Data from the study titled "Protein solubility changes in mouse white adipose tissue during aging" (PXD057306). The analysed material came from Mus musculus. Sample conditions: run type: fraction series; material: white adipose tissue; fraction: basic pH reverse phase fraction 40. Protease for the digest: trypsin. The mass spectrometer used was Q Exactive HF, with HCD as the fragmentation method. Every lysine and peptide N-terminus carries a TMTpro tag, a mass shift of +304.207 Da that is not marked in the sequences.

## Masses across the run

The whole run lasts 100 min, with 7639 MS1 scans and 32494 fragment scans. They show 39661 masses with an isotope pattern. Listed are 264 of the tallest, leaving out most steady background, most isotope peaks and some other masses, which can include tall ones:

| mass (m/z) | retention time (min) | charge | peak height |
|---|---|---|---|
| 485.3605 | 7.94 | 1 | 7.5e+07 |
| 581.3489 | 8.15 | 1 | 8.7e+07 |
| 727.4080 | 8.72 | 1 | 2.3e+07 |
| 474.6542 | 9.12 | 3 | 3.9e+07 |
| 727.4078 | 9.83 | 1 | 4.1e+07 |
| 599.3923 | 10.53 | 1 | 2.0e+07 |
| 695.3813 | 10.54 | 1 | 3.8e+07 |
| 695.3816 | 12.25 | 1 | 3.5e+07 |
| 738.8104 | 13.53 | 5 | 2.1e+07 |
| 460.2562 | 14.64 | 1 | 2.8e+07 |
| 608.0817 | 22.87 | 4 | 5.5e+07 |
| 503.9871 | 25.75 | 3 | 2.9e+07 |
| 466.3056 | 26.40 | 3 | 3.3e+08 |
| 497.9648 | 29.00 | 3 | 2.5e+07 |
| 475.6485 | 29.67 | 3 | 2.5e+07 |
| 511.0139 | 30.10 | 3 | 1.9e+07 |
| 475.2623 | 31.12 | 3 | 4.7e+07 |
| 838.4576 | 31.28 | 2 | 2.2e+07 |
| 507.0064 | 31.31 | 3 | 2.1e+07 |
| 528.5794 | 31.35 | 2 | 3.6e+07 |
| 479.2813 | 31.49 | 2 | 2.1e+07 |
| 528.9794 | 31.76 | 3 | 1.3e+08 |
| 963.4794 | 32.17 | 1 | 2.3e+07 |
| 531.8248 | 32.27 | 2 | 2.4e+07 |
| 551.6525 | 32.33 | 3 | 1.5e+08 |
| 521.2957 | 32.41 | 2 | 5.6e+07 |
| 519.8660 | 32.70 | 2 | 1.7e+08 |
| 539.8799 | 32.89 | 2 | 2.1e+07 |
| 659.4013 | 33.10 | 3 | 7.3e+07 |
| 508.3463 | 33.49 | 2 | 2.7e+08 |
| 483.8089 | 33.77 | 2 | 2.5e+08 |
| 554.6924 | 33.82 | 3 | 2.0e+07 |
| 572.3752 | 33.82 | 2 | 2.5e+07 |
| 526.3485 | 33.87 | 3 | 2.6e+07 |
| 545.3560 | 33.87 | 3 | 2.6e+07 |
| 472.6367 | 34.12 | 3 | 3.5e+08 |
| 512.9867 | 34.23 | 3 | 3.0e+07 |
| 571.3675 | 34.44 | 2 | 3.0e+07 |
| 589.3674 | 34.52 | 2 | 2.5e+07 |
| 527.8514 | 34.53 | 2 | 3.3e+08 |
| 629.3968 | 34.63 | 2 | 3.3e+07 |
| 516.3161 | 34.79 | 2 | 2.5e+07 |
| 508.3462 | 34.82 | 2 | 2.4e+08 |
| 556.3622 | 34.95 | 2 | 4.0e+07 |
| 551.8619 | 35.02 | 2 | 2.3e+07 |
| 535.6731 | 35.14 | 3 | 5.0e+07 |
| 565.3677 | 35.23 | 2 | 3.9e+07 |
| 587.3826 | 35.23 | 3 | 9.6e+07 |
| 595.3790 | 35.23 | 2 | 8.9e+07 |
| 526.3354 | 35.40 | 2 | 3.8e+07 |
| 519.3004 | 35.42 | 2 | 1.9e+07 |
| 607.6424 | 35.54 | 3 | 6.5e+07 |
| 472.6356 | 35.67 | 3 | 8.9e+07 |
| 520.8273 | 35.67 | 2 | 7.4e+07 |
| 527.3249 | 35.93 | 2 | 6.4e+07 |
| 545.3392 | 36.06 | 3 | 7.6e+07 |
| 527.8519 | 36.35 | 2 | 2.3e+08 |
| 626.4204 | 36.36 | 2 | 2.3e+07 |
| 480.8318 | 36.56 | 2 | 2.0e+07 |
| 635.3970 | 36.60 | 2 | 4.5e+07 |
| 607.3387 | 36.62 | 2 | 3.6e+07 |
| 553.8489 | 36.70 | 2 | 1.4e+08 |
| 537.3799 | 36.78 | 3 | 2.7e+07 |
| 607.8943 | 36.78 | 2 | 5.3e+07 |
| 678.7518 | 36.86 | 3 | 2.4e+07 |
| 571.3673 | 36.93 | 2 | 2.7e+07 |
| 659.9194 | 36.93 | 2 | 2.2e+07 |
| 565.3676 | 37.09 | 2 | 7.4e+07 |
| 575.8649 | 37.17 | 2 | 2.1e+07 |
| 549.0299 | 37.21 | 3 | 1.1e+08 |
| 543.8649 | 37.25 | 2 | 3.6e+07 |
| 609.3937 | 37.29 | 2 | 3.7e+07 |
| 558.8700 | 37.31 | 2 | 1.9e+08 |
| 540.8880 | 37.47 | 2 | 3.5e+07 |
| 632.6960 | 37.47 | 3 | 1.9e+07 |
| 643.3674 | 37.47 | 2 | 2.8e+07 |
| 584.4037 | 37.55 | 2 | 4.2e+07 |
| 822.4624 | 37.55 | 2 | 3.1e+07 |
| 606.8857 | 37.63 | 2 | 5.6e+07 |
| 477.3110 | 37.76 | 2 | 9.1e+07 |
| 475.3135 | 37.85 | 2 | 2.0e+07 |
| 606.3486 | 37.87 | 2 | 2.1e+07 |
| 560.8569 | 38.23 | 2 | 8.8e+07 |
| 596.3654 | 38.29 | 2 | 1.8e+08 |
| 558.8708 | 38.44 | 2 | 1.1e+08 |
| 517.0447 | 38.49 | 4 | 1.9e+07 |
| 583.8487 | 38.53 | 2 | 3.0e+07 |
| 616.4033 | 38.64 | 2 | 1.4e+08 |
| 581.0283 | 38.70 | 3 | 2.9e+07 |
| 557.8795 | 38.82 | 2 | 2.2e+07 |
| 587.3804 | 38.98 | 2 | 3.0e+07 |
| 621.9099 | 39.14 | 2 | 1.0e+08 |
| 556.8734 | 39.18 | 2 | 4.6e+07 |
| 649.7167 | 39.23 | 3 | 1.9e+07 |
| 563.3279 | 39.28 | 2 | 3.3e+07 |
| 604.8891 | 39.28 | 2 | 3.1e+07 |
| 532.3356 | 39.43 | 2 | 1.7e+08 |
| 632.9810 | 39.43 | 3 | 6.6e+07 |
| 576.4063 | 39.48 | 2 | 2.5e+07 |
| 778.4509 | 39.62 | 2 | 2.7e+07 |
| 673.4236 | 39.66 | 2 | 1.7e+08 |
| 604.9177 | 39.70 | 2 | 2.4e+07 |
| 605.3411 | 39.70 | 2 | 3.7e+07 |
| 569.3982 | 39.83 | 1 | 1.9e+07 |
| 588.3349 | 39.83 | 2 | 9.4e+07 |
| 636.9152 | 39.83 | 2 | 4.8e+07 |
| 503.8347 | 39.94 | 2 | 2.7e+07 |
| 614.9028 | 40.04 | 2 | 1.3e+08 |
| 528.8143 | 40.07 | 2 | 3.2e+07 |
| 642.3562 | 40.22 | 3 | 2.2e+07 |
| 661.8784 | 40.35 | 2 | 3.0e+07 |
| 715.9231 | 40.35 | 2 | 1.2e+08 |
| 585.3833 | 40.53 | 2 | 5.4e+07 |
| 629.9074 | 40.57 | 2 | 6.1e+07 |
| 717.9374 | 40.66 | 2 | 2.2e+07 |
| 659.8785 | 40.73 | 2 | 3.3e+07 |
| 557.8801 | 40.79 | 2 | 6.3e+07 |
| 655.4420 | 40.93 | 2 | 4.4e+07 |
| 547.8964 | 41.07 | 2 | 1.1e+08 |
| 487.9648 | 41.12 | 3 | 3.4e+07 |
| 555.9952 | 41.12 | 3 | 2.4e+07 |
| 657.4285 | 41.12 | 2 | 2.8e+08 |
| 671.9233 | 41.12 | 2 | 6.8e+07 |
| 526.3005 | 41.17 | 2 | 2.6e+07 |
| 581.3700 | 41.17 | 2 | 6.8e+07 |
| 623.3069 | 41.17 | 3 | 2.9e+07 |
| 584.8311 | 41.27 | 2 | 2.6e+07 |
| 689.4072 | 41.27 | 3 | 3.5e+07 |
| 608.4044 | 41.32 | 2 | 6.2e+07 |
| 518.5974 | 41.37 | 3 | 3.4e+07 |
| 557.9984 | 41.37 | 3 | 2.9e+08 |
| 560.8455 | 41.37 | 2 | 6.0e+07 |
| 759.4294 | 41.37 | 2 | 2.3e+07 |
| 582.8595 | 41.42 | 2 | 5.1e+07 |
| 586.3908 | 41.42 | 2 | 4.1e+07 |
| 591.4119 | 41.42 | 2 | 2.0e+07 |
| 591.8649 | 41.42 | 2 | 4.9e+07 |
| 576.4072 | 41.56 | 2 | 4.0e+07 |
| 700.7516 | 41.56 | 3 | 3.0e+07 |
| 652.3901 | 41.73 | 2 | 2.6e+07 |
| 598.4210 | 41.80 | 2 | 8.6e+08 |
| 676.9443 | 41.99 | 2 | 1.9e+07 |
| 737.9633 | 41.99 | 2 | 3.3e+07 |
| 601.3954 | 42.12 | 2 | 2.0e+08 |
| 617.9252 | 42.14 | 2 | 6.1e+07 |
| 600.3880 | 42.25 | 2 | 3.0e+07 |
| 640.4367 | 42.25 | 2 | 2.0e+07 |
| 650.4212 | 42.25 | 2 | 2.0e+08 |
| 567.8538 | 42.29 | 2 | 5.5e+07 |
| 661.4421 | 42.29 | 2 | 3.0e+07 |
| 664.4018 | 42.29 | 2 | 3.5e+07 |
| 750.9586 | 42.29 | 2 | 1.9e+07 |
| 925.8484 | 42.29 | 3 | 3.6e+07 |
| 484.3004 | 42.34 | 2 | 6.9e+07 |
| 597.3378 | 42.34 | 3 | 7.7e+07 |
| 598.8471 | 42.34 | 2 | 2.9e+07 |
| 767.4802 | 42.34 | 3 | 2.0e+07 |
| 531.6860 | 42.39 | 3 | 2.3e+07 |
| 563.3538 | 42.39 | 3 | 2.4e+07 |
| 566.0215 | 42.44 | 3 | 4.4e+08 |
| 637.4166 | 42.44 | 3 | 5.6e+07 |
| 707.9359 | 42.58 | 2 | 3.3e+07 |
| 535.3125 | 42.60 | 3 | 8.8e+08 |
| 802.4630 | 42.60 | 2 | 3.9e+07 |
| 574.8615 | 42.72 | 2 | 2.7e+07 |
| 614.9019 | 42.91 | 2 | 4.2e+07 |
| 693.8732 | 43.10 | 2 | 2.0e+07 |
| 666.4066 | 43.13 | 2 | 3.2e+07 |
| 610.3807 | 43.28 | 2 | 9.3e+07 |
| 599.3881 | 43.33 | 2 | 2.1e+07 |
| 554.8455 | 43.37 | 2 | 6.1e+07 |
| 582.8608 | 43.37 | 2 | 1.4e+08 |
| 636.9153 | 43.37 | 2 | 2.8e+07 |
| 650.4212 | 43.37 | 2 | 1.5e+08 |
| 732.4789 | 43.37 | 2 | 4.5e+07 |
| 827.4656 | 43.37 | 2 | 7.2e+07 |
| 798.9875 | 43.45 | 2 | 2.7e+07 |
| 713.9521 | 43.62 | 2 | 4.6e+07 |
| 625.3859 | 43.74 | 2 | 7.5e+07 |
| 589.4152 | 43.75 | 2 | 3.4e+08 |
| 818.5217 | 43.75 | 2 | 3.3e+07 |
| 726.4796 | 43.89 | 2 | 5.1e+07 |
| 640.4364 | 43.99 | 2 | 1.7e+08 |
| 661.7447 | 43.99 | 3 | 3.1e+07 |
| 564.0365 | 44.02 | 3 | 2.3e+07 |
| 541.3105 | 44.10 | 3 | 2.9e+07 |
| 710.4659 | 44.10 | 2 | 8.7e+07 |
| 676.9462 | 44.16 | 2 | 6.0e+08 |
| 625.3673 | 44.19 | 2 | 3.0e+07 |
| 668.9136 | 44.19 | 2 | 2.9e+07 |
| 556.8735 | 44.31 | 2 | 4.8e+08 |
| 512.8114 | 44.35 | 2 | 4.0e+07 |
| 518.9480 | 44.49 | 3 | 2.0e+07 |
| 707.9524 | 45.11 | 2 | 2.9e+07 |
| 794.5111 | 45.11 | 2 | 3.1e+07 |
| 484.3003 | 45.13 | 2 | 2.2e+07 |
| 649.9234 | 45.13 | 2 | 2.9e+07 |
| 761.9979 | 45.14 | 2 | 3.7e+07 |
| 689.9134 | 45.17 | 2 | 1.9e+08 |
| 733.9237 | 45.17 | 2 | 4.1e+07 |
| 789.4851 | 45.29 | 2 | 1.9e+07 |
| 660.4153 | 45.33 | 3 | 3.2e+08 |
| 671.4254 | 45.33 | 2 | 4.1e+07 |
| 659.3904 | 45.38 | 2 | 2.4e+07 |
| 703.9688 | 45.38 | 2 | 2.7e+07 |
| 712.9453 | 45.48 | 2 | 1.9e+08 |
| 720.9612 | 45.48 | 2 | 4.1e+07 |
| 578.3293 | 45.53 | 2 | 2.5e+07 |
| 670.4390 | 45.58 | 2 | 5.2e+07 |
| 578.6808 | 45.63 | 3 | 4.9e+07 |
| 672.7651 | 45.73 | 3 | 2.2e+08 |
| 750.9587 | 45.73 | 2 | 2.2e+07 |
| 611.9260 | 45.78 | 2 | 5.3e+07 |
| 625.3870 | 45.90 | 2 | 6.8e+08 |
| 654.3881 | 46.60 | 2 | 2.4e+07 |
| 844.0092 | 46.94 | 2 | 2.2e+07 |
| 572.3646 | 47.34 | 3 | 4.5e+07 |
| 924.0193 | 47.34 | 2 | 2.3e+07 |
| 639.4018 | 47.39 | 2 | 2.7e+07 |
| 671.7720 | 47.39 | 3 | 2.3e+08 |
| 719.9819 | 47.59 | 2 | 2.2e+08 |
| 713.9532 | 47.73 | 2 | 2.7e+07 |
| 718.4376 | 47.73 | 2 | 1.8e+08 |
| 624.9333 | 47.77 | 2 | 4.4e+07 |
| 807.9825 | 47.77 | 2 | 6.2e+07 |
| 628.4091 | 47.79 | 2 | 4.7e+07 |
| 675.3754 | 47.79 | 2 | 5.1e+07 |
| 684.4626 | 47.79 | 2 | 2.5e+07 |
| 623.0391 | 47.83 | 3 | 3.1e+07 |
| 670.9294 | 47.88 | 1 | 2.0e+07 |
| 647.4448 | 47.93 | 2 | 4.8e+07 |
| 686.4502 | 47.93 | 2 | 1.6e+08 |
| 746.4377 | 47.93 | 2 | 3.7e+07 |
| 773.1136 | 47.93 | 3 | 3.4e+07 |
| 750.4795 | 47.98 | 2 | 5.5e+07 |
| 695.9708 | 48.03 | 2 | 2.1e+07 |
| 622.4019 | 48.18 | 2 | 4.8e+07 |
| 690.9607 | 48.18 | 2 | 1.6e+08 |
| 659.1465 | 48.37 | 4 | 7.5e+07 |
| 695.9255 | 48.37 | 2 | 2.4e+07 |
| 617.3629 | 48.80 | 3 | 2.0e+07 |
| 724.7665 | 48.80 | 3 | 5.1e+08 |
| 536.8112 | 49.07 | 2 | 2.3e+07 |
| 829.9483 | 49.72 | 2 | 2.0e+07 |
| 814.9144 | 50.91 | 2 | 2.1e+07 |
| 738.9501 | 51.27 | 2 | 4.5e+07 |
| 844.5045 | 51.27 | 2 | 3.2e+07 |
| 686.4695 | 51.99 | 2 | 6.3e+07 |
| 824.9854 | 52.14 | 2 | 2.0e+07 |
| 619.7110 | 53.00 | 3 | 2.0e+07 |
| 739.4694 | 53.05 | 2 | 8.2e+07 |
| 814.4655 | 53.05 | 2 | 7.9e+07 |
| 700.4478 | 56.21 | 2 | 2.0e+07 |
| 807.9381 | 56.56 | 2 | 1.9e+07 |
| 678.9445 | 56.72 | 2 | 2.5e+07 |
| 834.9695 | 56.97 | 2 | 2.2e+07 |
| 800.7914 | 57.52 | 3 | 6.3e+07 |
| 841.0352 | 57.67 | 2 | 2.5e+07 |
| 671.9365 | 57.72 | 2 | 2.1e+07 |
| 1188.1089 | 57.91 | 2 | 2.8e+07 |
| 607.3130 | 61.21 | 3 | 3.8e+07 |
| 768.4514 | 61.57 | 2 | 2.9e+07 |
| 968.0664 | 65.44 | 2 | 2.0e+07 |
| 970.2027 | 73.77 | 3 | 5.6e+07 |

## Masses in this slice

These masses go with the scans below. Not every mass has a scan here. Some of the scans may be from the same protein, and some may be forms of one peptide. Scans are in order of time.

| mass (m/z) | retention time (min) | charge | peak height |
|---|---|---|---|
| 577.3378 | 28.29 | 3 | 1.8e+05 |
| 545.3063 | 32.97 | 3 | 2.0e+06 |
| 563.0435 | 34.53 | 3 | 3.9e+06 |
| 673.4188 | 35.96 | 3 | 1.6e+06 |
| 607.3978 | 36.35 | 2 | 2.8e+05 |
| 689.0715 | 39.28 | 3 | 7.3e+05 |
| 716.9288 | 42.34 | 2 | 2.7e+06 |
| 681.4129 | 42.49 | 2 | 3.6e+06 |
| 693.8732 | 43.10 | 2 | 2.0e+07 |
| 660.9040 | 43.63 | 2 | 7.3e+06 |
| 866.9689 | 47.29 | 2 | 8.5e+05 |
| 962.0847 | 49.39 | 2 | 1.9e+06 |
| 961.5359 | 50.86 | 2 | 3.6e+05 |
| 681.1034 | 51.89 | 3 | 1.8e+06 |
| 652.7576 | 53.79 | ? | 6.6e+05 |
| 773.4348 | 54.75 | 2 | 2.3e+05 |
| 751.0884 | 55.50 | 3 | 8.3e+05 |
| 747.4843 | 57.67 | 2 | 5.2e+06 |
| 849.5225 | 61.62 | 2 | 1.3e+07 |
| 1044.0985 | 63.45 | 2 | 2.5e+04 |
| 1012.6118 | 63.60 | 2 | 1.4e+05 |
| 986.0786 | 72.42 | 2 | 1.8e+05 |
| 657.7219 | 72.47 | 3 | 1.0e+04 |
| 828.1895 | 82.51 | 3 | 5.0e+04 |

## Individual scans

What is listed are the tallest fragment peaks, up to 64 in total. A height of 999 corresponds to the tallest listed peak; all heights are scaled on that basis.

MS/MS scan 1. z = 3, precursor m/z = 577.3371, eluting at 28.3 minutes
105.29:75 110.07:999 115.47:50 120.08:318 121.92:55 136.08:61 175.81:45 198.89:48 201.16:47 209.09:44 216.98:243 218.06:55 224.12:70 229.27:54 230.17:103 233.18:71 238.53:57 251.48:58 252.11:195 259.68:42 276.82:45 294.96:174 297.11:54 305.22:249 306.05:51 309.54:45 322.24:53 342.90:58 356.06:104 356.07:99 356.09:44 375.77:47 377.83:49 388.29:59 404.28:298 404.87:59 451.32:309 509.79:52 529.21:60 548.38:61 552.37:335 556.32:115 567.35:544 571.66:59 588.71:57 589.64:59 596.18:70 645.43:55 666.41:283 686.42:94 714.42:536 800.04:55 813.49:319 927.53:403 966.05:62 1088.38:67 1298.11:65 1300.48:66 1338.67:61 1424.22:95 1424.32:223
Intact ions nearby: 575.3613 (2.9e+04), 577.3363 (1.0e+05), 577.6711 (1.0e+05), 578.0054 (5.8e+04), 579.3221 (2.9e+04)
Top hit: VYFVNHNTK, probability 99%
Protein: NEDD4-like E3 ubiquitin-protein ligase WWP1 (Wwp1, Q8BZZ3)
Fragment matches:
ion	m/z
imm H	110.07
imm F	120.08
imm Y	136.08
int(NH-CO)	224.12
int(NH)	252.11
whole tag	305.22
b1	404.28
y1	451.32
y2	552.37
b2	567.35
p-NH3 3+	571.66
y3	666.41
a3	686.42
b3	714.42
b4	813.49
b5	927.53

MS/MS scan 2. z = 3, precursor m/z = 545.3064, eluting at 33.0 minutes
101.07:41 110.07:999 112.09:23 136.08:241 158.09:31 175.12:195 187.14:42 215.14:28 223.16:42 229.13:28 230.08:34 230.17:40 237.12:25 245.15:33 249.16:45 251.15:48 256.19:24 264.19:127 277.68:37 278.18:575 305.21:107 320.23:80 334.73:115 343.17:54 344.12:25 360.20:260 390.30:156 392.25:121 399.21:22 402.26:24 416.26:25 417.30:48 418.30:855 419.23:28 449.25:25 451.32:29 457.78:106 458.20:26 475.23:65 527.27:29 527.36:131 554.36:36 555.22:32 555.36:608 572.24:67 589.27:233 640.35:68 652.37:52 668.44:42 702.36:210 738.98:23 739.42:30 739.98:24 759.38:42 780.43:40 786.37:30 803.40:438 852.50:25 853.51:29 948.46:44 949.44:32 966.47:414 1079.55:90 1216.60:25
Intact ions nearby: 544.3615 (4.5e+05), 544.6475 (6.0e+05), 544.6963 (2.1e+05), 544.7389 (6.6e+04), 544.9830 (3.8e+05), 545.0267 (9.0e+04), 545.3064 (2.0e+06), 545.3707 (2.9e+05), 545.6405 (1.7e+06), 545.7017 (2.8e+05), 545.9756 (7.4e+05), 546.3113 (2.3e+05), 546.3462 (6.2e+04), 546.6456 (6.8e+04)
Top hit: IHLYTLNDNAR, probability 99%
Protein: Fibronectin (Fn1, P11276)
Fragment matches:
ion	m/z
imm H	110.07
imm R-NH3	112.09
imm Y	136.08
y1-NH3	158.09
y1	175.12
int(TL-CO)	187.14
int(TL)	215.14
int(HL-CO)	223.16
y2-NH3	229.13
int(ND)	230.08
int(HL)	251.15
b2 2+	278.18
whole tag	305.21
b3 2+	334.73
y3-NH3	343.17
int(NDN)	344.12
y3	360.20
a1	390.30
b4 2+	416.26
b1	418.30
b5-H2O 2+	457.78
y4-NH3	458.20
y4	475.23
a2	527.36
b2	555.36
y5-NH3	572.24
y5	589.27
b3	668.44
y6	702.36
y7-NH3	786.37
y7	803.40
y8-H2O	948.46
y8-NH3	949.44
y8	966.47
y9	1079.55
y10	1216.60
Likely also present: SPYQLVLQHSR [z=3] - y3 399.21, y4 527.27, y5 640.35, b3 652.37, y6 739.42, b4 780.43, y7 852.50

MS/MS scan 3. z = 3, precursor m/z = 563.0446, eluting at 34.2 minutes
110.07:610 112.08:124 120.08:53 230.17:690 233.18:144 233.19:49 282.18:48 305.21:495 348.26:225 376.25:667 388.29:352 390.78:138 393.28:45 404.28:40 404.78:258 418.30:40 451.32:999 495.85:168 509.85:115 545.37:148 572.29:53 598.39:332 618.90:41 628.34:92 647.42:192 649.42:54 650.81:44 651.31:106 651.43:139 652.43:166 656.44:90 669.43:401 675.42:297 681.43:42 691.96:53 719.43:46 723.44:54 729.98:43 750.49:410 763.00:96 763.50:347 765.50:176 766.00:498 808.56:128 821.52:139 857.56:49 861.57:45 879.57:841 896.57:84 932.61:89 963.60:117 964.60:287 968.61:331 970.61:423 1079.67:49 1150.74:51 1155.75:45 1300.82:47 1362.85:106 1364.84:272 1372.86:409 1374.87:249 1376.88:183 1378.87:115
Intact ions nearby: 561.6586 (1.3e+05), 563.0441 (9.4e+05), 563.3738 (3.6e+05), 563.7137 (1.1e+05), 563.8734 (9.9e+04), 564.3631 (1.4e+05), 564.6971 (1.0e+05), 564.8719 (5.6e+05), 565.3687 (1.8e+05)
Top hit: AKPIAFK, probability 95%
Protein: Interferon gamma inducible protein 47 (Ifi47, Q99M59)
Fragment matches:
ion	m/z
imm F	120.08
int(PIA)	282.18
whole tag	305.21
a1	348.26
b1	376.25
b2 2+	404.78
y1	451.32
b4 2+	509.85
b5 2+	545.37
y2	598.39
b6 2+	618.90
y6 2+	656.44
y3	669.43
b2	808.56
y5	879.57

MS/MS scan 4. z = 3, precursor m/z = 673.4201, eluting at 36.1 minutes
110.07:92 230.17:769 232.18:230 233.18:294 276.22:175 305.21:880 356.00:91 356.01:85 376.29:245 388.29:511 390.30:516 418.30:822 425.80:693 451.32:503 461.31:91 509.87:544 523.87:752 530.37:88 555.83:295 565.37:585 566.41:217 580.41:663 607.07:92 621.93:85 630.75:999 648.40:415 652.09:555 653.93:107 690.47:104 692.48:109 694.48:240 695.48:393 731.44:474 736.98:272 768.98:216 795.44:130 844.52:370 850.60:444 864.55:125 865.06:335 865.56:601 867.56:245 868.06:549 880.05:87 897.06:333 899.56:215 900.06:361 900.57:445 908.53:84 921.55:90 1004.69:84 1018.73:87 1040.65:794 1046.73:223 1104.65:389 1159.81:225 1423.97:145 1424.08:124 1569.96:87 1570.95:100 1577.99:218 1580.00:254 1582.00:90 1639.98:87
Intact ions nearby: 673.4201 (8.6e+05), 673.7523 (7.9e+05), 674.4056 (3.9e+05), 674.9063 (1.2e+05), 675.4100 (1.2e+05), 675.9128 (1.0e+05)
Top hit: IKPVLM(ox)M(ox)NK, probability 99%
Protein: Elongation factor 2 (Eef2, P58252)
Fragment matches:
ion	m/z
whole tag	305.21
a1	390.30
b1	418.30
b2 2+	425.80
y1	451.32
b4 2+	523.87
y2	565.37
b5 2+	580.41
y3-CH4SO	648.40
p-CH4SO 3+	652.09
b6 2+	653.93
y4-CH4SO	795.44
b2	850.60
y5-CH4SO	908.53
a4	1018.73
b4	1046.73
y7-CH4SO	1104.65
b5	1159.81

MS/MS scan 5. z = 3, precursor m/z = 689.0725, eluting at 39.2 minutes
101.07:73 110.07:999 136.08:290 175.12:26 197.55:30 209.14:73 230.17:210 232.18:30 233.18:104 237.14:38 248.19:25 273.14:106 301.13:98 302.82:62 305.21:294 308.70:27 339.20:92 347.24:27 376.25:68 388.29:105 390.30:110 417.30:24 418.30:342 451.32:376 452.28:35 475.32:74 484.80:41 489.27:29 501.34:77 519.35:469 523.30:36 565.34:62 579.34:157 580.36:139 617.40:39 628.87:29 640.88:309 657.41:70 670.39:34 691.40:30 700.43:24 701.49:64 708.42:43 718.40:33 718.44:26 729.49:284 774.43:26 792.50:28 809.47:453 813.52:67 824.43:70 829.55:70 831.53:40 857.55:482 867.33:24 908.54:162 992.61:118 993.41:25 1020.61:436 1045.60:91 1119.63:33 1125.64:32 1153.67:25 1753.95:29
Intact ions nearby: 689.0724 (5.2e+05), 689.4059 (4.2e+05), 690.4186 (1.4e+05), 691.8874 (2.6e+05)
Top hit: LTPLQYHVTQEK, probability 99%
Protein: Methionine-R-sulfoxide reductase B3, mitochondrial (Msrb3, Q8BU85)
Fragment matches:
ion	m/z
imm Q	101.07
imm H	110.07
imm Y	136.08
int(HV-CO)	209.14
int(HV)	237.14
int(YH-CO)	273.14
int(YH)	301.13
whole tag	305.21
int(PLQ)	339.20
a1	390.30
b1	418.30
y1	451.32
b2-H2O	501.34
b2	519.35
y6 2+	523.30
b7 2+	579.34
y2	580.36
b8 2+	628.87
b9-H2O 2+	670.39
y3-NH3	691.40
a4	701.49
y3	708.42
b4	729.49
y4	809.47
a5	829.55
b5	857.55
y5	908.54
a6	992.61
b6	1020.61
y6	1045.60

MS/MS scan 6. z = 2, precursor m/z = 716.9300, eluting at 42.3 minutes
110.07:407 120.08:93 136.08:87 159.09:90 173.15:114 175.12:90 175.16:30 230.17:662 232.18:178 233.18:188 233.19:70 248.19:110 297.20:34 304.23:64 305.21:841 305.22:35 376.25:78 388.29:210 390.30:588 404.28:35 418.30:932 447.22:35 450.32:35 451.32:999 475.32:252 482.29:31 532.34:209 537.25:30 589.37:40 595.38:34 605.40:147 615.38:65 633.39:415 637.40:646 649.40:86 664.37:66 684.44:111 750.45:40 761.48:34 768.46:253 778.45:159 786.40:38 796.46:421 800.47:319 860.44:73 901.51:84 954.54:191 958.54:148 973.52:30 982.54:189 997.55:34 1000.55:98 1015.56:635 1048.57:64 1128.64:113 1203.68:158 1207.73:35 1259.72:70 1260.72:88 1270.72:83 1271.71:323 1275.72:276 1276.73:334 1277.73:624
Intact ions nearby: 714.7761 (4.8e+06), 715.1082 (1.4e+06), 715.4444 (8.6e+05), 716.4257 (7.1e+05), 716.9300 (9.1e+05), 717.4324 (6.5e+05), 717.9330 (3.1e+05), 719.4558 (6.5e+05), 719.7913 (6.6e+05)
Top hit: IGGTYWK, probability 99%
Protein: Hephaestin (Heph, Q9Z0Z4)
Fragment matches:
ion	m/z
imm Y	136.08
imm W	159.09
whole tag	305.21
a1	390.30
b1	418.30
y1	451.32
b2	475.32
b3	532.34
a4	605.40
b4-H2O	615.38
b4	633.39
y2	637.40
a5	768.46
b5-H2O	778.45
b5	796.46
y3	800.47
y4	901.51
a6	954.54
y5	958.54
b6	982.54
y6-H2O	997.55
y6	1015.56

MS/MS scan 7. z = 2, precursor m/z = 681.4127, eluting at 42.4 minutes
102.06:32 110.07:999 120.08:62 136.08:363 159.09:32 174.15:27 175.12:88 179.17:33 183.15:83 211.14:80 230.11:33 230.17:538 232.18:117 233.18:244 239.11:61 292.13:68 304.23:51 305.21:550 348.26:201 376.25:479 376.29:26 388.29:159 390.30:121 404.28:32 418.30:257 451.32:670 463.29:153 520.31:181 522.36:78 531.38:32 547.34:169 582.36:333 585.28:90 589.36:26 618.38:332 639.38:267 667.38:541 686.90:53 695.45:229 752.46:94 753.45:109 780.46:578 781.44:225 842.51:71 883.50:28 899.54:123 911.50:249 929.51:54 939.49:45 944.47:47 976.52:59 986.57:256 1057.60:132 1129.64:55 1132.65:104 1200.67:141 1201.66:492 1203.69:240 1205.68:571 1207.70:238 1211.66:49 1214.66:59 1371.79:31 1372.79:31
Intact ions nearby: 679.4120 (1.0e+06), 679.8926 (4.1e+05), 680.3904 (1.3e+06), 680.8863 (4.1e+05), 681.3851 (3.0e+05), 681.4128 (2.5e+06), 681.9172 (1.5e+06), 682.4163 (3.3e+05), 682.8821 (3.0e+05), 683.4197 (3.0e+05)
Top hit: ASGFLMK, probability 99%
Protein: Phosphoglycerate kinase 2 (Pgk2, P09041)
Fragment matches:
ion	m/z
imm F	120.08
int(SGF)	292.13
whole tag	305.21
a1	348.26
b1	376.25
y1	451.32
b2	463.29
b3	520.31
y2	582.36
a4	639.38
b4	667.38
y3	695.45
a5	752.46
b5	780.46
y4	842.51
a6	883.50
y5	899.54
b6	911.50
y6	986.57

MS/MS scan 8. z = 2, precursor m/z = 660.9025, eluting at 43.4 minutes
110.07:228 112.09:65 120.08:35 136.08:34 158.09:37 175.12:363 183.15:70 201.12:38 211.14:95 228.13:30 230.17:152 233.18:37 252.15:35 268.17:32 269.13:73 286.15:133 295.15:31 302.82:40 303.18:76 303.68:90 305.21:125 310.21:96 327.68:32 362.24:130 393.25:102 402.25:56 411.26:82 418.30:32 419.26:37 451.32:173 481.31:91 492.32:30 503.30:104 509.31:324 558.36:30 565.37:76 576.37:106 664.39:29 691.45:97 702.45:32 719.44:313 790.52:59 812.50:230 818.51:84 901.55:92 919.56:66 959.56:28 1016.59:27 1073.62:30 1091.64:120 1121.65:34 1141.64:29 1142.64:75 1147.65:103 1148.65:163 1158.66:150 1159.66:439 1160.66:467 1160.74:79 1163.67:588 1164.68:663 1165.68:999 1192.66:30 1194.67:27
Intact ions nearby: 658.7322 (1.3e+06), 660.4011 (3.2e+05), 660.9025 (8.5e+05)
Top hit: GFPLVTVQR, probability 99%
Protein: Leucyl-cystinyl aminopeptidase (Lnpep, Q8C129)
Fragment matches:
ion	m/z
imm R-NH3	112.09
imm F	120.08
y1-NH3	158.09
y1	175.12
y2-NH3	286.15
y2	303.18
whole tag	305.21
int(PLV)	310.21
b1	362.24
y3	402.25
int(PLVT)	411.26
a2	481.31
y4	503.30
b2	509.31
a4	691.45
b4	719.44
a5	790.52
y7	812.50
b5	818.51
b6-H2O	901.55
b6	919.56
y8	959.56

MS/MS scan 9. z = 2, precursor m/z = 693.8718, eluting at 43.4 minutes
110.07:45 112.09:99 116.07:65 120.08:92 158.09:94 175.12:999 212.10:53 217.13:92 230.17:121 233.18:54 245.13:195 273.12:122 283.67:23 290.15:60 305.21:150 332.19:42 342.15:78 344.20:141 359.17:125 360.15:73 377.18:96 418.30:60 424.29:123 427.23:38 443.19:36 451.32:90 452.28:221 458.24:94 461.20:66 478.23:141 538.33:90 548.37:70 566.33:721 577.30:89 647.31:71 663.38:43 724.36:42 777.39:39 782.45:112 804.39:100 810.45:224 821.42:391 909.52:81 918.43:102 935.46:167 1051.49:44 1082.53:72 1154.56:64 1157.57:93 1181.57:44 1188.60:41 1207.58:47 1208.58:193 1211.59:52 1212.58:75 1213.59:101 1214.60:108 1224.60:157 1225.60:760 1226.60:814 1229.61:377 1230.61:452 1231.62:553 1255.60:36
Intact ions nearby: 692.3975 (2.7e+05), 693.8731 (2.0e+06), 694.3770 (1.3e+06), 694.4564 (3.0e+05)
Top hit: FNPFVTSDR, probability 99%
Protein: Large ribosomal subunit protein uL24 (Rpl26, P61255)
Fragment matches:
ion	m/z
imm R-NH3	112.09
imm F	120.08
y1-NH3	158.09
y1	175.12
int(NP)	212.10
int(PF-CO)	217.13
int(PF)	245.13
y2-NH3	273.12
y2	290.15
whole tag	305.21
int(PFV)	344.20
y3-H2O	359.17
y3-NH3	360.15
y3	377.18
a1	424.29
b1	452.28
int(NPFV)	458.24
y4-NH3	461.20
y4	478.23
a2	538.33
b2	566.33
y5	577.30
int(PFVTSD)	647.31
b3	663.38
y6	724.36
a4	782.45
y7-NH3	804.39
b4	810.45
y7	821.42
b5	909.52
y8-NH3	918.43
y8	935.46

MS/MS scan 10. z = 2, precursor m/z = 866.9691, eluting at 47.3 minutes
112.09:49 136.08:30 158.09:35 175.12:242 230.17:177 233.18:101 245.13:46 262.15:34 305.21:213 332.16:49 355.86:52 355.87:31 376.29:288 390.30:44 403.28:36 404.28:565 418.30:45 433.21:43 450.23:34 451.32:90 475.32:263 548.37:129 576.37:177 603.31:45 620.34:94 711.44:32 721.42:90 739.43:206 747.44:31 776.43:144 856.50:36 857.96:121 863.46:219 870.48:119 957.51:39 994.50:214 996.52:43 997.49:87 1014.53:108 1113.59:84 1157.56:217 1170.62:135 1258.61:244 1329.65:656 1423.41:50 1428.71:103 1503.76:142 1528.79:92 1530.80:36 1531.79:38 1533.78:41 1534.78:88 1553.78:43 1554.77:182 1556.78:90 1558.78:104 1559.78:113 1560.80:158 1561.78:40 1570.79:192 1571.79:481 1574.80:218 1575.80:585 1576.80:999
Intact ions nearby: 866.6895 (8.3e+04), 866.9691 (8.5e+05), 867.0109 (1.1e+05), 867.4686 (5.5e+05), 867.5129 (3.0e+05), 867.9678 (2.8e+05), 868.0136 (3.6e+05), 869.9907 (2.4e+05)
Top hit: VATYMSGVGLTSSR, probability 99%
Protein: Uridine diphosphate glucose pyrophosphatase NUDT14 (Nudt14, Q9D142)
Fragment matches:
ion	m/z
imm R-NH3	112.09
imm Y	136.08
y1-NH3	158.09
y1	175.12
y2-NH3	245.13
y2	262.15
whole tag	305.21
y3-NH3	332.16
a1	376.29
b1	404.28
y4-NH3	433.21
y4	450.23
b2	475.32
a3	548.37
b3	576.37
y6-NH3	603.31
y6	620.34
a4	711.44
b4-H2O	721.42
b4	739.43
y8	776.43
p-H2O 2+	857.96
y9	863.46
b5	870.48
b6	957.51
y10	994.50
b7-H2O	996.52
b7	1014.53
b8	1113.59
y11	1157.56
b9	1170.62
y12	1258.61
y13	1329.65

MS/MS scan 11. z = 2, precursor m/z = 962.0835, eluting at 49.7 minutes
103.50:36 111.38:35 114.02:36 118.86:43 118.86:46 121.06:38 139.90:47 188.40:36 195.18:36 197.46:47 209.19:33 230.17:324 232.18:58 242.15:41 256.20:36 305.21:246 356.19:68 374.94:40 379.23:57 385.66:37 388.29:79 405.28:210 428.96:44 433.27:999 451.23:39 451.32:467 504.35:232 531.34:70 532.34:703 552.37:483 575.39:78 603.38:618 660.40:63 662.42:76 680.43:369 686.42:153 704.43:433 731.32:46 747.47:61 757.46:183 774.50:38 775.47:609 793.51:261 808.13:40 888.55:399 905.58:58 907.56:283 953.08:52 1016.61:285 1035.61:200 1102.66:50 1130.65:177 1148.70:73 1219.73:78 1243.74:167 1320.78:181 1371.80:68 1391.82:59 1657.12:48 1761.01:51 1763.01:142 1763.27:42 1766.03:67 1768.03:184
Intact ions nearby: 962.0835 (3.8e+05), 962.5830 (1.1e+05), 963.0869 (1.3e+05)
Top hit: QVATALQNLQTK, probability 99%
Protein: Vinculin (Vcl, Q64727)
Fragment matches:
ion	m/z
int(LQ)	242.15
whole tag	305.21
int(LQN)	356.19
a1	405.28
b1	433.27
y1	451.32
a2	504.35
b2	532.34
y2	552.37
a3	575.39
b3	603.38
y3-H2O	662.42
y3	680.43
b4-H2O	686.42
b4	704.43
a5	747.47
b5-H2O	757.46
b5	775.47
y4	793.51
b6	888.55
y5	907.56
p-H2O 2+	953.08
b7	1016.61
y6	1035.61
a8	1102.66
b8	1130.65
y7	1148.70
y8	1219.73
b9	1243.74
y9	1320.78
b10	1371.80
y10	1391.82

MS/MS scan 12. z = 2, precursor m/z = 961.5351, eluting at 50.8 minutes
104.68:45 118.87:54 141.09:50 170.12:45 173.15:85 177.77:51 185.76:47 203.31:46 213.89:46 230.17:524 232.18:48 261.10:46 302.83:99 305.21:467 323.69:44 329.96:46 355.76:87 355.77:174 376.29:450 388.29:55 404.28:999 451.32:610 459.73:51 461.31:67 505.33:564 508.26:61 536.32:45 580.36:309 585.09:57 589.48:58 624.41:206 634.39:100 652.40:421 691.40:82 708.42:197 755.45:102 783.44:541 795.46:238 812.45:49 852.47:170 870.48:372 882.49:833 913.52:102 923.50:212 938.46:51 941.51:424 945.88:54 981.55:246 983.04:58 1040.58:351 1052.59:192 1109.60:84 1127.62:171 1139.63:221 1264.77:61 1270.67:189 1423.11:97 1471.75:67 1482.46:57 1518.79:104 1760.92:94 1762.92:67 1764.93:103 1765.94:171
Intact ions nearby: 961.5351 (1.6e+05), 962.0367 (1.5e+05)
Top hit: VTFMSAVSSQEK, probability 99%
Protein: Leucyl-cystinyl aminopeptidase (Lnpep, Q8C129)
Fragment matches:
ion	m/z
whole tag	305.21
a1	376.29
b1	404.28
y1	451.32
b2	505.33
y2	580.36
a3	624.41
b3-H2O	634.39
b3	652.40
y3-NH3	691.40
y3	708.42
a4	755.45
b4	783.44
y4	795.46
b5-H2O	852.47
b5	870.48
y5	882.49
a6	913.52
b6-H2O	923.50
b6	941.51
y6	981.55
b7	1040.58
y7	1052.59
b8-H2O	1109.60
b8	1127.62
y8	1139.63
y9	1270.67
b11	1471.75
y11	1518.79

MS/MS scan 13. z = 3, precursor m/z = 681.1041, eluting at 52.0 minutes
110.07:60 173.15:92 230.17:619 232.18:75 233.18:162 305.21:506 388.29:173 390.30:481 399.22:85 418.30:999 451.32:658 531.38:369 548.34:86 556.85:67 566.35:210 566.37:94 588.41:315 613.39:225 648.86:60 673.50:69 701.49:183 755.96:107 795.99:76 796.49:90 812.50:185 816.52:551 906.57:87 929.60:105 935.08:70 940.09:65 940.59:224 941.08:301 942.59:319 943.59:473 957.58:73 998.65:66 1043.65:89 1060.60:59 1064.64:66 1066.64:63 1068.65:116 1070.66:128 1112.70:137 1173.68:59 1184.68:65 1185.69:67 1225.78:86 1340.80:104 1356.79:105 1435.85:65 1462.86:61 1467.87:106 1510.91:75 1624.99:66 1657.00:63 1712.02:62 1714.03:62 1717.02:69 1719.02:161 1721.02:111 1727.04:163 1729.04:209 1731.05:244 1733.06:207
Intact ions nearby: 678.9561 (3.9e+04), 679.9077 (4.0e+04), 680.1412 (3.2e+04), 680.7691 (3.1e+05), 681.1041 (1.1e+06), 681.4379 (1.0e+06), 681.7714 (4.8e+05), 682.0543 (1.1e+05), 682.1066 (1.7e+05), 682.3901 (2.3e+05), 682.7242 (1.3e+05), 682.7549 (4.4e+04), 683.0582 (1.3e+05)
Top hit: IIGIDINKDK, probability 99%
Protein: Alcohol dehydrogenase class-3 (Adh5, P28474) (or a close relative)
Fragment matches:
ion	m/z
whole tag	305.21
a1	390.30
int(IGID)	399.22
b1	418.30
y1	451.32
b2	531.38
y2-H2O	548.34
y4 2+	556.85
y2	566.35
b3	588.41
y5 2+	613.39
a4	673.50
b4	701.49
y8 2+	755.96
b9 2+	795.99
b9 2+ 13C	796.49
y9 2+	812.50
b5	816.52
b6	929.60
y3	998.65
b7	1043.65
y4	1112.70
y5	1225.78
y6	1340.80
y8	1510.91

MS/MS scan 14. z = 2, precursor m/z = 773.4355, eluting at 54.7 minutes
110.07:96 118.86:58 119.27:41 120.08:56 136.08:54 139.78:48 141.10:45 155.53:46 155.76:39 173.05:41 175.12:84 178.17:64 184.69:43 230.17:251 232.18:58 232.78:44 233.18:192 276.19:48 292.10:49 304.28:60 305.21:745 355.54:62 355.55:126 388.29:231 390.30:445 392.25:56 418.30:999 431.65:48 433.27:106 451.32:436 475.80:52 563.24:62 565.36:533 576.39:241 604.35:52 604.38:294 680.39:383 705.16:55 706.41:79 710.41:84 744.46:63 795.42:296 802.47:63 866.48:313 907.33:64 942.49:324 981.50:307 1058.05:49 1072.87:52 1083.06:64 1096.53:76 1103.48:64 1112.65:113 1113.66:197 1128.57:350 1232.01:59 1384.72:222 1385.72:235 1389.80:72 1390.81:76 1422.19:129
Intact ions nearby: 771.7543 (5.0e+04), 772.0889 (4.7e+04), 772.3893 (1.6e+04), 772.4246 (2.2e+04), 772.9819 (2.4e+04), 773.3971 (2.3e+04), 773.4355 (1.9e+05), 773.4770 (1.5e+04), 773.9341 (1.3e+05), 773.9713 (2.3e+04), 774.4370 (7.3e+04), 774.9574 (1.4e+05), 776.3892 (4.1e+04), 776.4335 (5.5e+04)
Top hit: LWFDDNK, probability 99%
Protein: Tetraspanin-9 (Tspan9, Q8BJU2)
Fragment matches:
ion	m/z
imm F	120.08
whole tag	305.21
a1	390.30
b1	418.30
y1	451.32
y2	565.36
a2	576.39
b2	604.38
y3	680.39
y4	795.42
b4	866.48
y5	942.49
b5	981.50
y6	1128.57

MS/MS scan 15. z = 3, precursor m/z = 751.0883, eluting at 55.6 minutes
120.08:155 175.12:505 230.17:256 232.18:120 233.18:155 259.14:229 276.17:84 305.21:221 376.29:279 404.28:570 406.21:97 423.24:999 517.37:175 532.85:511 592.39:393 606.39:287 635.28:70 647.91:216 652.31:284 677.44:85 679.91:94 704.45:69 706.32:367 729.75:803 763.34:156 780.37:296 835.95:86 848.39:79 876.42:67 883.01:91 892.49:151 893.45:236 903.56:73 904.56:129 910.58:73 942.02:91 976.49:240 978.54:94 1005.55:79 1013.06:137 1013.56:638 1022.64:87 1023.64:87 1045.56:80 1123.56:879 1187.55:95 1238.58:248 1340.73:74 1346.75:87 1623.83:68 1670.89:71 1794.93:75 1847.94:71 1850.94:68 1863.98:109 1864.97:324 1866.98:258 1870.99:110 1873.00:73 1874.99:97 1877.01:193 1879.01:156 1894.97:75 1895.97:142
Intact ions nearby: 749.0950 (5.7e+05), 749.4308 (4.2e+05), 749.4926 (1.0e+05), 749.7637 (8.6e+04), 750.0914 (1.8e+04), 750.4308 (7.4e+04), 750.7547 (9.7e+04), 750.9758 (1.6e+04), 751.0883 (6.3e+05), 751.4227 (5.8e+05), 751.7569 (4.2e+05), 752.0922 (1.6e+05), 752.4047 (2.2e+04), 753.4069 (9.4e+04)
Top hit: VIKDFM(ox)IQGGDFTR, probability 99%
Protein: Peptidyl-prolyl cis-trans isomerase B (Ppib, P24369)
Fragment matches:
ion	m/z
imm F	120.08
y1	175.12
y2-NH3	259.14
y2	276.17
whole tag	305.21
a1	376.29
b1	404.28
y3-NH3	406.21
y3	423.24
b2	517.37
b4 2+	532.85
b5 2+	606.39
y6-NH3	635.28
y6	652.31
b6 2+	679.91
p-CH4SO 3+	729.75
y7-NH3	763.34
y7	780.37
y8-NH3	876.42
y8	893.45
y9-CH4SO	976.49
y10-CH4SO	1123.56
y10	1187.55
y11-CH4SO	1238.58
y12-CH4SO	1670.89

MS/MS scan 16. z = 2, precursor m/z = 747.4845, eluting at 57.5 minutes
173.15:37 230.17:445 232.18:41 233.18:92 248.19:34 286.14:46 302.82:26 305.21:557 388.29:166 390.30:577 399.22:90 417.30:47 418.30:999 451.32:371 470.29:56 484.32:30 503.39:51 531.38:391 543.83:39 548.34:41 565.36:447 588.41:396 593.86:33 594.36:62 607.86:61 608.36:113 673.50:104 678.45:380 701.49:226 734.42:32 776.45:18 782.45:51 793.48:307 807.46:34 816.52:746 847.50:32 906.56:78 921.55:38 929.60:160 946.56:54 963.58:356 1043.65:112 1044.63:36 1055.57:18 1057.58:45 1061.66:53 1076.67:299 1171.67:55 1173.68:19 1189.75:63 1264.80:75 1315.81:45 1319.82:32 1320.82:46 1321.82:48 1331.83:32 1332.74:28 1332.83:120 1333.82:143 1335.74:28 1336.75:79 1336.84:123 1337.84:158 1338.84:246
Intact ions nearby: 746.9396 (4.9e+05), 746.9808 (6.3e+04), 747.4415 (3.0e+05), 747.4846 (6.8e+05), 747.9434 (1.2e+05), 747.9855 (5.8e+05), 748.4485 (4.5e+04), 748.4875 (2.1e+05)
Against scan 13, the neutral mass is about 547.34 Da lighter. The peaks in common include that scan's b1, b2, b3, b4, b5, b6, b7 and y1. Moved by the same mass: scan 13's y4 to 565.36 (y2 here), y5 to 678.45 (y3 here), y6 to 793.48 (y4 here), y8 to 963.58 (y6 here).
Top hit: IIGIDINK, probability 99%
Protein: Alcohol dehydrogenase class-3 (Adh5, P28474) (or a close relative)
Fragment matches:
ion	m/z
int(GID)	286.14
whole tag	305.21
a1	390.30
int(IGID)	399.22
b1	418.30
y1	451.32
a2	503.39
b2	531.38
y2-NH3	548.34
y2	565.36
b3	588.41
a4	673.50
y3	678.45
b4	701.49
y4-NH3	776.45
y4	793.48
b5	816.52
y5	906.56
b6	929.60
y6-NH3	946.56
y6	963.58
b7	1043.65
y7	1076.67

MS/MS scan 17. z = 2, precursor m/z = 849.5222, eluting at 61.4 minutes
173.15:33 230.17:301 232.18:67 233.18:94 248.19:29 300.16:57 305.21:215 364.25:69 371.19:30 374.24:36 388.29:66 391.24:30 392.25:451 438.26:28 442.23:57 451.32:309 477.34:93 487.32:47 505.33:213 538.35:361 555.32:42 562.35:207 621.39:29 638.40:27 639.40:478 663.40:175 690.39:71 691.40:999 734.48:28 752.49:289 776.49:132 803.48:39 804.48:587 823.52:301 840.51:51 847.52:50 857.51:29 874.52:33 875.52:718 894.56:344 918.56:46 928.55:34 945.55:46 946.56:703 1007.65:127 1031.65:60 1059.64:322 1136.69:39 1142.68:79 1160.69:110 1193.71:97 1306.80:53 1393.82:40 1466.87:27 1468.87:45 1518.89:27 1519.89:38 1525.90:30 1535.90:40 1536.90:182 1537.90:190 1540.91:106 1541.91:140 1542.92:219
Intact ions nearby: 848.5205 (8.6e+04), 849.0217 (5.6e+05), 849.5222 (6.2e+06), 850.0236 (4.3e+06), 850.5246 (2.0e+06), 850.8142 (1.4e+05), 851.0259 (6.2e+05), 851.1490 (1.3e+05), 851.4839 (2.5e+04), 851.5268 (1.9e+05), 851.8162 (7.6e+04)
Top hit: SLGEIAALTSK, probability 99%
Protein: Vinculin (Vcl, Q64727)
Fragment matches:
ion	m/z
int(LGE)	300.16
whole tag	305.21
a1	364.25
int(GEIA)	371.19
b1	392.25
y1	451.32
a2	477.34
b2-H2O	487.32
b2	505.33
y2	538.35
b3	562.35
y3-H2O	621.39
y3	639.40
a4	663.40
b4	691.40
y4-H2O	734.48
y4	752.49
a5	776.49
b5	804.48
y5	823.52
p-H2O 2+	840.51
a6	847.52
b6-H2O	857.51
b6	875.52
y6	894.56
a7	918.56
b7-H2O	928.55
b7	946.56
y7	1007.65
a8	1031.65
b8	1059.64
y8	1136.69
b9-H2O	1142.68
b9	1160.69
y9	1193.71
y10	1306.80

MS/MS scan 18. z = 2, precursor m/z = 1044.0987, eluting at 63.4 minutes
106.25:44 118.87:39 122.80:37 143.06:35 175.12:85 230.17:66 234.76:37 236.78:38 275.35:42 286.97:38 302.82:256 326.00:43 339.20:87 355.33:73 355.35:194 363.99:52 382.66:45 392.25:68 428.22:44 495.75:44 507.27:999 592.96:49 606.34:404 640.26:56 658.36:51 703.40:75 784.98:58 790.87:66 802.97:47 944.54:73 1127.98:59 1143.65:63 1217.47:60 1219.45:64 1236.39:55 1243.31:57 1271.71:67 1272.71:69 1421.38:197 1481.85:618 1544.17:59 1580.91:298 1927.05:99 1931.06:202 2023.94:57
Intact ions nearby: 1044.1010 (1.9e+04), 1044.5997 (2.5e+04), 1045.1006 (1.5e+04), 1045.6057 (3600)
Top hit: SDVPIQLLSATNQIQR, probability 99%
Protein: Rho guanine nucleotide exchange factor 18 (Arhgef18, Q6P9R4)
Fragment matches:
ion	m/z
y1	175.12
int(PIQ)	339.20
b1	392.25
b2	507.27
b3	606.34
y5	658.36
b4	703.40
b6	944.54
y10	1143.65
y11	1271.71
y11 13C	1272.71
y13	1481.85
y14	1580.91

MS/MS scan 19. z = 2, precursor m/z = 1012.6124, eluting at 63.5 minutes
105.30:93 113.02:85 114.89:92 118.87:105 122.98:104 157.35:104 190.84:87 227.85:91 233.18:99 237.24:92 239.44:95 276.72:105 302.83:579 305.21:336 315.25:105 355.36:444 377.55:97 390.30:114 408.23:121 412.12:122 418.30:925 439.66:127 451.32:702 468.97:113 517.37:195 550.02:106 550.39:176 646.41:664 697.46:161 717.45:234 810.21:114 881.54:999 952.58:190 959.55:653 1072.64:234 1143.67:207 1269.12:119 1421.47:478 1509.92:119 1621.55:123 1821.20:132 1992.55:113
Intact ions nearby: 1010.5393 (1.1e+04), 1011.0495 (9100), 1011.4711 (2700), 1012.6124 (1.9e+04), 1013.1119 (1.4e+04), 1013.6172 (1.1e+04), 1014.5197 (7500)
Top hit: LVEAQNIAPSFVK, probability 99%
Protein: ATP-dependent zinc metalloprotease YME1L1 (Yme1l1, O88967)
Fragment matches:
ion	m/z
whole tag	305.21
a1	390.30
b1	418.30
y1	451.32
b2	517.37
y2	550.39
b3	646.41
y3	697.46
b4	717.45
y5	881.54
y6	952.58
b6	959.55
b7	1072.64
b8	1143.67

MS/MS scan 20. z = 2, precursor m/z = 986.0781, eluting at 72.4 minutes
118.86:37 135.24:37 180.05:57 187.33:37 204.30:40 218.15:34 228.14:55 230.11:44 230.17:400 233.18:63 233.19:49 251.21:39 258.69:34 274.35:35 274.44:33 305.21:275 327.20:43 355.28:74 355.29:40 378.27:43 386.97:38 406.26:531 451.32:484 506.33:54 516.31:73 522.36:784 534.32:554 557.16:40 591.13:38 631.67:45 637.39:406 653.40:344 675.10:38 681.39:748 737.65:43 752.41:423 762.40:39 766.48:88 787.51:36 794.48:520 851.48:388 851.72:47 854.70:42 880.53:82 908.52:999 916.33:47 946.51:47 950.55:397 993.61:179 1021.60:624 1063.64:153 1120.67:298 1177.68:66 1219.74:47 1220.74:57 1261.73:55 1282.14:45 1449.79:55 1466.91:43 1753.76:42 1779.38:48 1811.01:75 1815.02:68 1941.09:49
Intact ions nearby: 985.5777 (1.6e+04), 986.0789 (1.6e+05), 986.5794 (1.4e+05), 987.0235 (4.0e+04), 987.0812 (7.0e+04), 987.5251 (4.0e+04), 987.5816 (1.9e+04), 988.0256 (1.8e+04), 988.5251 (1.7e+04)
Top hit: TQFLNIVVDDAK, probability 99%
Protein: Interferon gamma inducible protein 47 (Ifi47, Q99M59)
Fragment matches:
ion	m/z
int(LN)	228.14
whole tag	305.21
int(NIV)	327.20
a1	378.27
b1	406.26
y1	451.32
a2	506.33
b2-H2O	516.31
y2	522.36
b2	534.32
y3	637.39
a3	653.40
b3	681.39
y4	752.41
a4	766.48
b4	794.48
y5	851.48
a5	880.53
b5	908.52
y6	950.55
a6	993.61
b6	1021.60
y7	1063.64
b7	1120.67
y8	1177.68
b8	1219.74
b8 13C	1220.74
b10	1449.79

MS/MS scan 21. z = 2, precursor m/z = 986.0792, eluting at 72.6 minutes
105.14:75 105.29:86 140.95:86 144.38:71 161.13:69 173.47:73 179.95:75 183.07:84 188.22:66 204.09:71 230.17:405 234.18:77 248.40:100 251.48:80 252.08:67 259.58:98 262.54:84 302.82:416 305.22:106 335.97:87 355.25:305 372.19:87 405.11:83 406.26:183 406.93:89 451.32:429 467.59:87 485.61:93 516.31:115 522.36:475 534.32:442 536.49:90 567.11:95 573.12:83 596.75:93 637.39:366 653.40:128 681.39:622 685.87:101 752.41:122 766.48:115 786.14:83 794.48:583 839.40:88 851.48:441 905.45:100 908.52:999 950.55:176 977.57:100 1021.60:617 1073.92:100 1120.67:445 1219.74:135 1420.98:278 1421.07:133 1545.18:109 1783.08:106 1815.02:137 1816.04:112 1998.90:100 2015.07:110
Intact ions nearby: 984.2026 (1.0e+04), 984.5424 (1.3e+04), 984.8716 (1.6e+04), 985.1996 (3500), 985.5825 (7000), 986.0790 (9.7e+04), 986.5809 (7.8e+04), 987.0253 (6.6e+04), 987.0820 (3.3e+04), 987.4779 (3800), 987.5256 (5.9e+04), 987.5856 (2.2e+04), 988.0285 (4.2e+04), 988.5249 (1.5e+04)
Same precursor as scan 20 and at about the same time. Recurring here: scan 20's b7, b8, y1, y2, y3, y4, y5 and y6.
Top hit: TQFLNIVVDDAK, probability 99%
Protein: Interferon gamma inducible protein 47 (Ifi47, Q99M59)
Fragment matches:
ion	m/z
whole tag	305.22
b1	406.26
y1	451.32
b2-H2O	516.31
y2	522.36
b2	534.32
y3	637.39
a3	653.40
b3	681.39
y4	752.41
a4	766.48
b4	794.48
y5	851.48
b5	908.52
y6	950.55
p-NH3 2+	977.57
b6	1021.60
b7	1120.67
b8	1219.74

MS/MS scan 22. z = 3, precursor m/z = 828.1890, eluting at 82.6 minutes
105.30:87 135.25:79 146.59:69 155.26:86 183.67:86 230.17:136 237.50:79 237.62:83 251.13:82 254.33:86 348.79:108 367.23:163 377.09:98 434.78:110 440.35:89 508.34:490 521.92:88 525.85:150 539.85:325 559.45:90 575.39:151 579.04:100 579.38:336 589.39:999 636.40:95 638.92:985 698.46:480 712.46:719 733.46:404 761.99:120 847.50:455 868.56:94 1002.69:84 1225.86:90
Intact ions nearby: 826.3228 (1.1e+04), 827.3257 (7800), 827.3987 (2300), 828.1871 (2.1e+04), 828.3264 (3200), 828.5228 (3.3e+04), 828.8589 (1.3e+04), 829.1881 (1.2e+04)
Top hit: MKPLVVFVLGGPGAGK, probability 99%
Protein: UMP-CMP kinase (Cmpk1, Q9DBP5)
Fragment matches:
ion	m/z
y5 2+	367.23
b2 2+	434.78
y2	508.34
b4 2+	539.85
y3	579.38
b5 2+	589.39
y4	636.40
b6 2+	638.92
b7 2+	712.46
y5	733.46
b8 2+	761.99
y7	847.50
b2	868.56

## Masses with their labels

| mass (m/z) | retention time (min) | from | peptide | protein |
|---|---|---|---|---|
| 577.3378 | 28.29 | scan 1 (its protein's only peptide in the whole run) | VYFVNHNTK | Wwp1 (rests on one peptide) |
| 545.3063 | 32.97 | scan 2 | IHLYTLNDNAR | Fn1 |
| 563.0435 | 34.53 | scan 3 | AKPIAFK | Ifi47 |
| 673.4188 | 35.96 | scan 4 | IKPVLM(ox)M(ox)NK | Eef2 |
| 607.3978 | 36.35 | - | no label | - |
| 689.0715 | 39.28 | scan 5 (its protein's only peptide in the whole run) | LTPLQYHVTQEK | Msrb3 (rests on one peptide) |
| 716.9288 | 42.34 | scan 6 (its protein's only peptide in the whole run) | IGGTYWK | Heph (rests on one peptide) |
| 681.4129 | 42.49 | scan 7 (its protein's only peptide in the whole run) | ASGFLMK | Pgk2 (rests on one peptide) |
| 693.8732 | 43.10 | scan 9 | FNPFVTSDR | Rpl26 |
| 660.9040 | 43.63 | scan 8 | GFPLVTVQR | Lnpep |
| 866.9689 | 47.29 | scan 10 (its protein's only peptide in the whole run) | VATYMSGVGLTSSR | Nudt14 (rests on one peptide) |
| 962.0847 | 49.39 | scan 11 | QVATALQNLQTK | Vcl |
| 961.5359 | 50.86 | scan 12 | VTFMSAVSSQEK | Lnpep |
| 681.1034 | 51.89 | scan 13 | IIGIDINKDK | Adh5 (or a close relative) |
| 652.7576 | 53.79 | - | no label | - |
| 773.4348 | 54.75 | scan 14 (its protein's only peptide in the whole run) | LWFDDNK | Tspan9 (rests on one peptide) |
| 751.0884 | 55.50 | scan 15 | VIKDFM(ox)IQGGDFTR | Ppib |
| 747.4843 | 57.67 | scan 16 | IIGIDINK | Adh5 (or a close relative) |
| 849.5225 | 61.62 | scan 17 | SLGEIAALTSK | Vcl |
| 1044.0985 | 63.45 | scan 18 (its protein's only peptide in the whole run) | SDVPIQLLSATNQIQR | Arhgef18 (rests on one peptide) |
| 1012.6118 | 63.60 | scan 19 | LVEAQNIAPSFVK | Yme1l1 |
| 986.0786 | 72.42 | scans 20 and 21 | TQFLNIVVDDAK | Ifi47 |
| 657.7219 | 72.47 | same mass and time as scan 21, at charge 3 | TQFLNIVVDDAK | Ifi47 |
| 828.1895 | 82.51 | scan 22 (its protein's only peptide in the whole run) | MKPLVVFVLGGPGAGK | Cmpk1 (rests on one peptide) |

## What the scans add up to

- Scans 3, 20 and 21: 2 peptides of Interferon gamma inducible protein 47 (Ifi47, Q99M59). These scans cover residues 200-206 and 397-408 of its 420 residues.
- Scans 8 and 12: 2 peptides of Leucyl-cystinyl aminopeptidase (Lnpep, Q8C129). These scans cover residues 219-230 and 615-623 of its 1025 residues.
- Scans 11 and 17: 2 peptides of Vinculin (Vcl, Q64727). These scans cover residues 434-444 and 465-476 of its 1066 residues.
- Scans 13 and 16: 2 peptides of Alcohol dehydrogenase class-3 (Adh5, P28474). These scans cover residues 219-228 of its 374 residues. Each could also come from a close relative.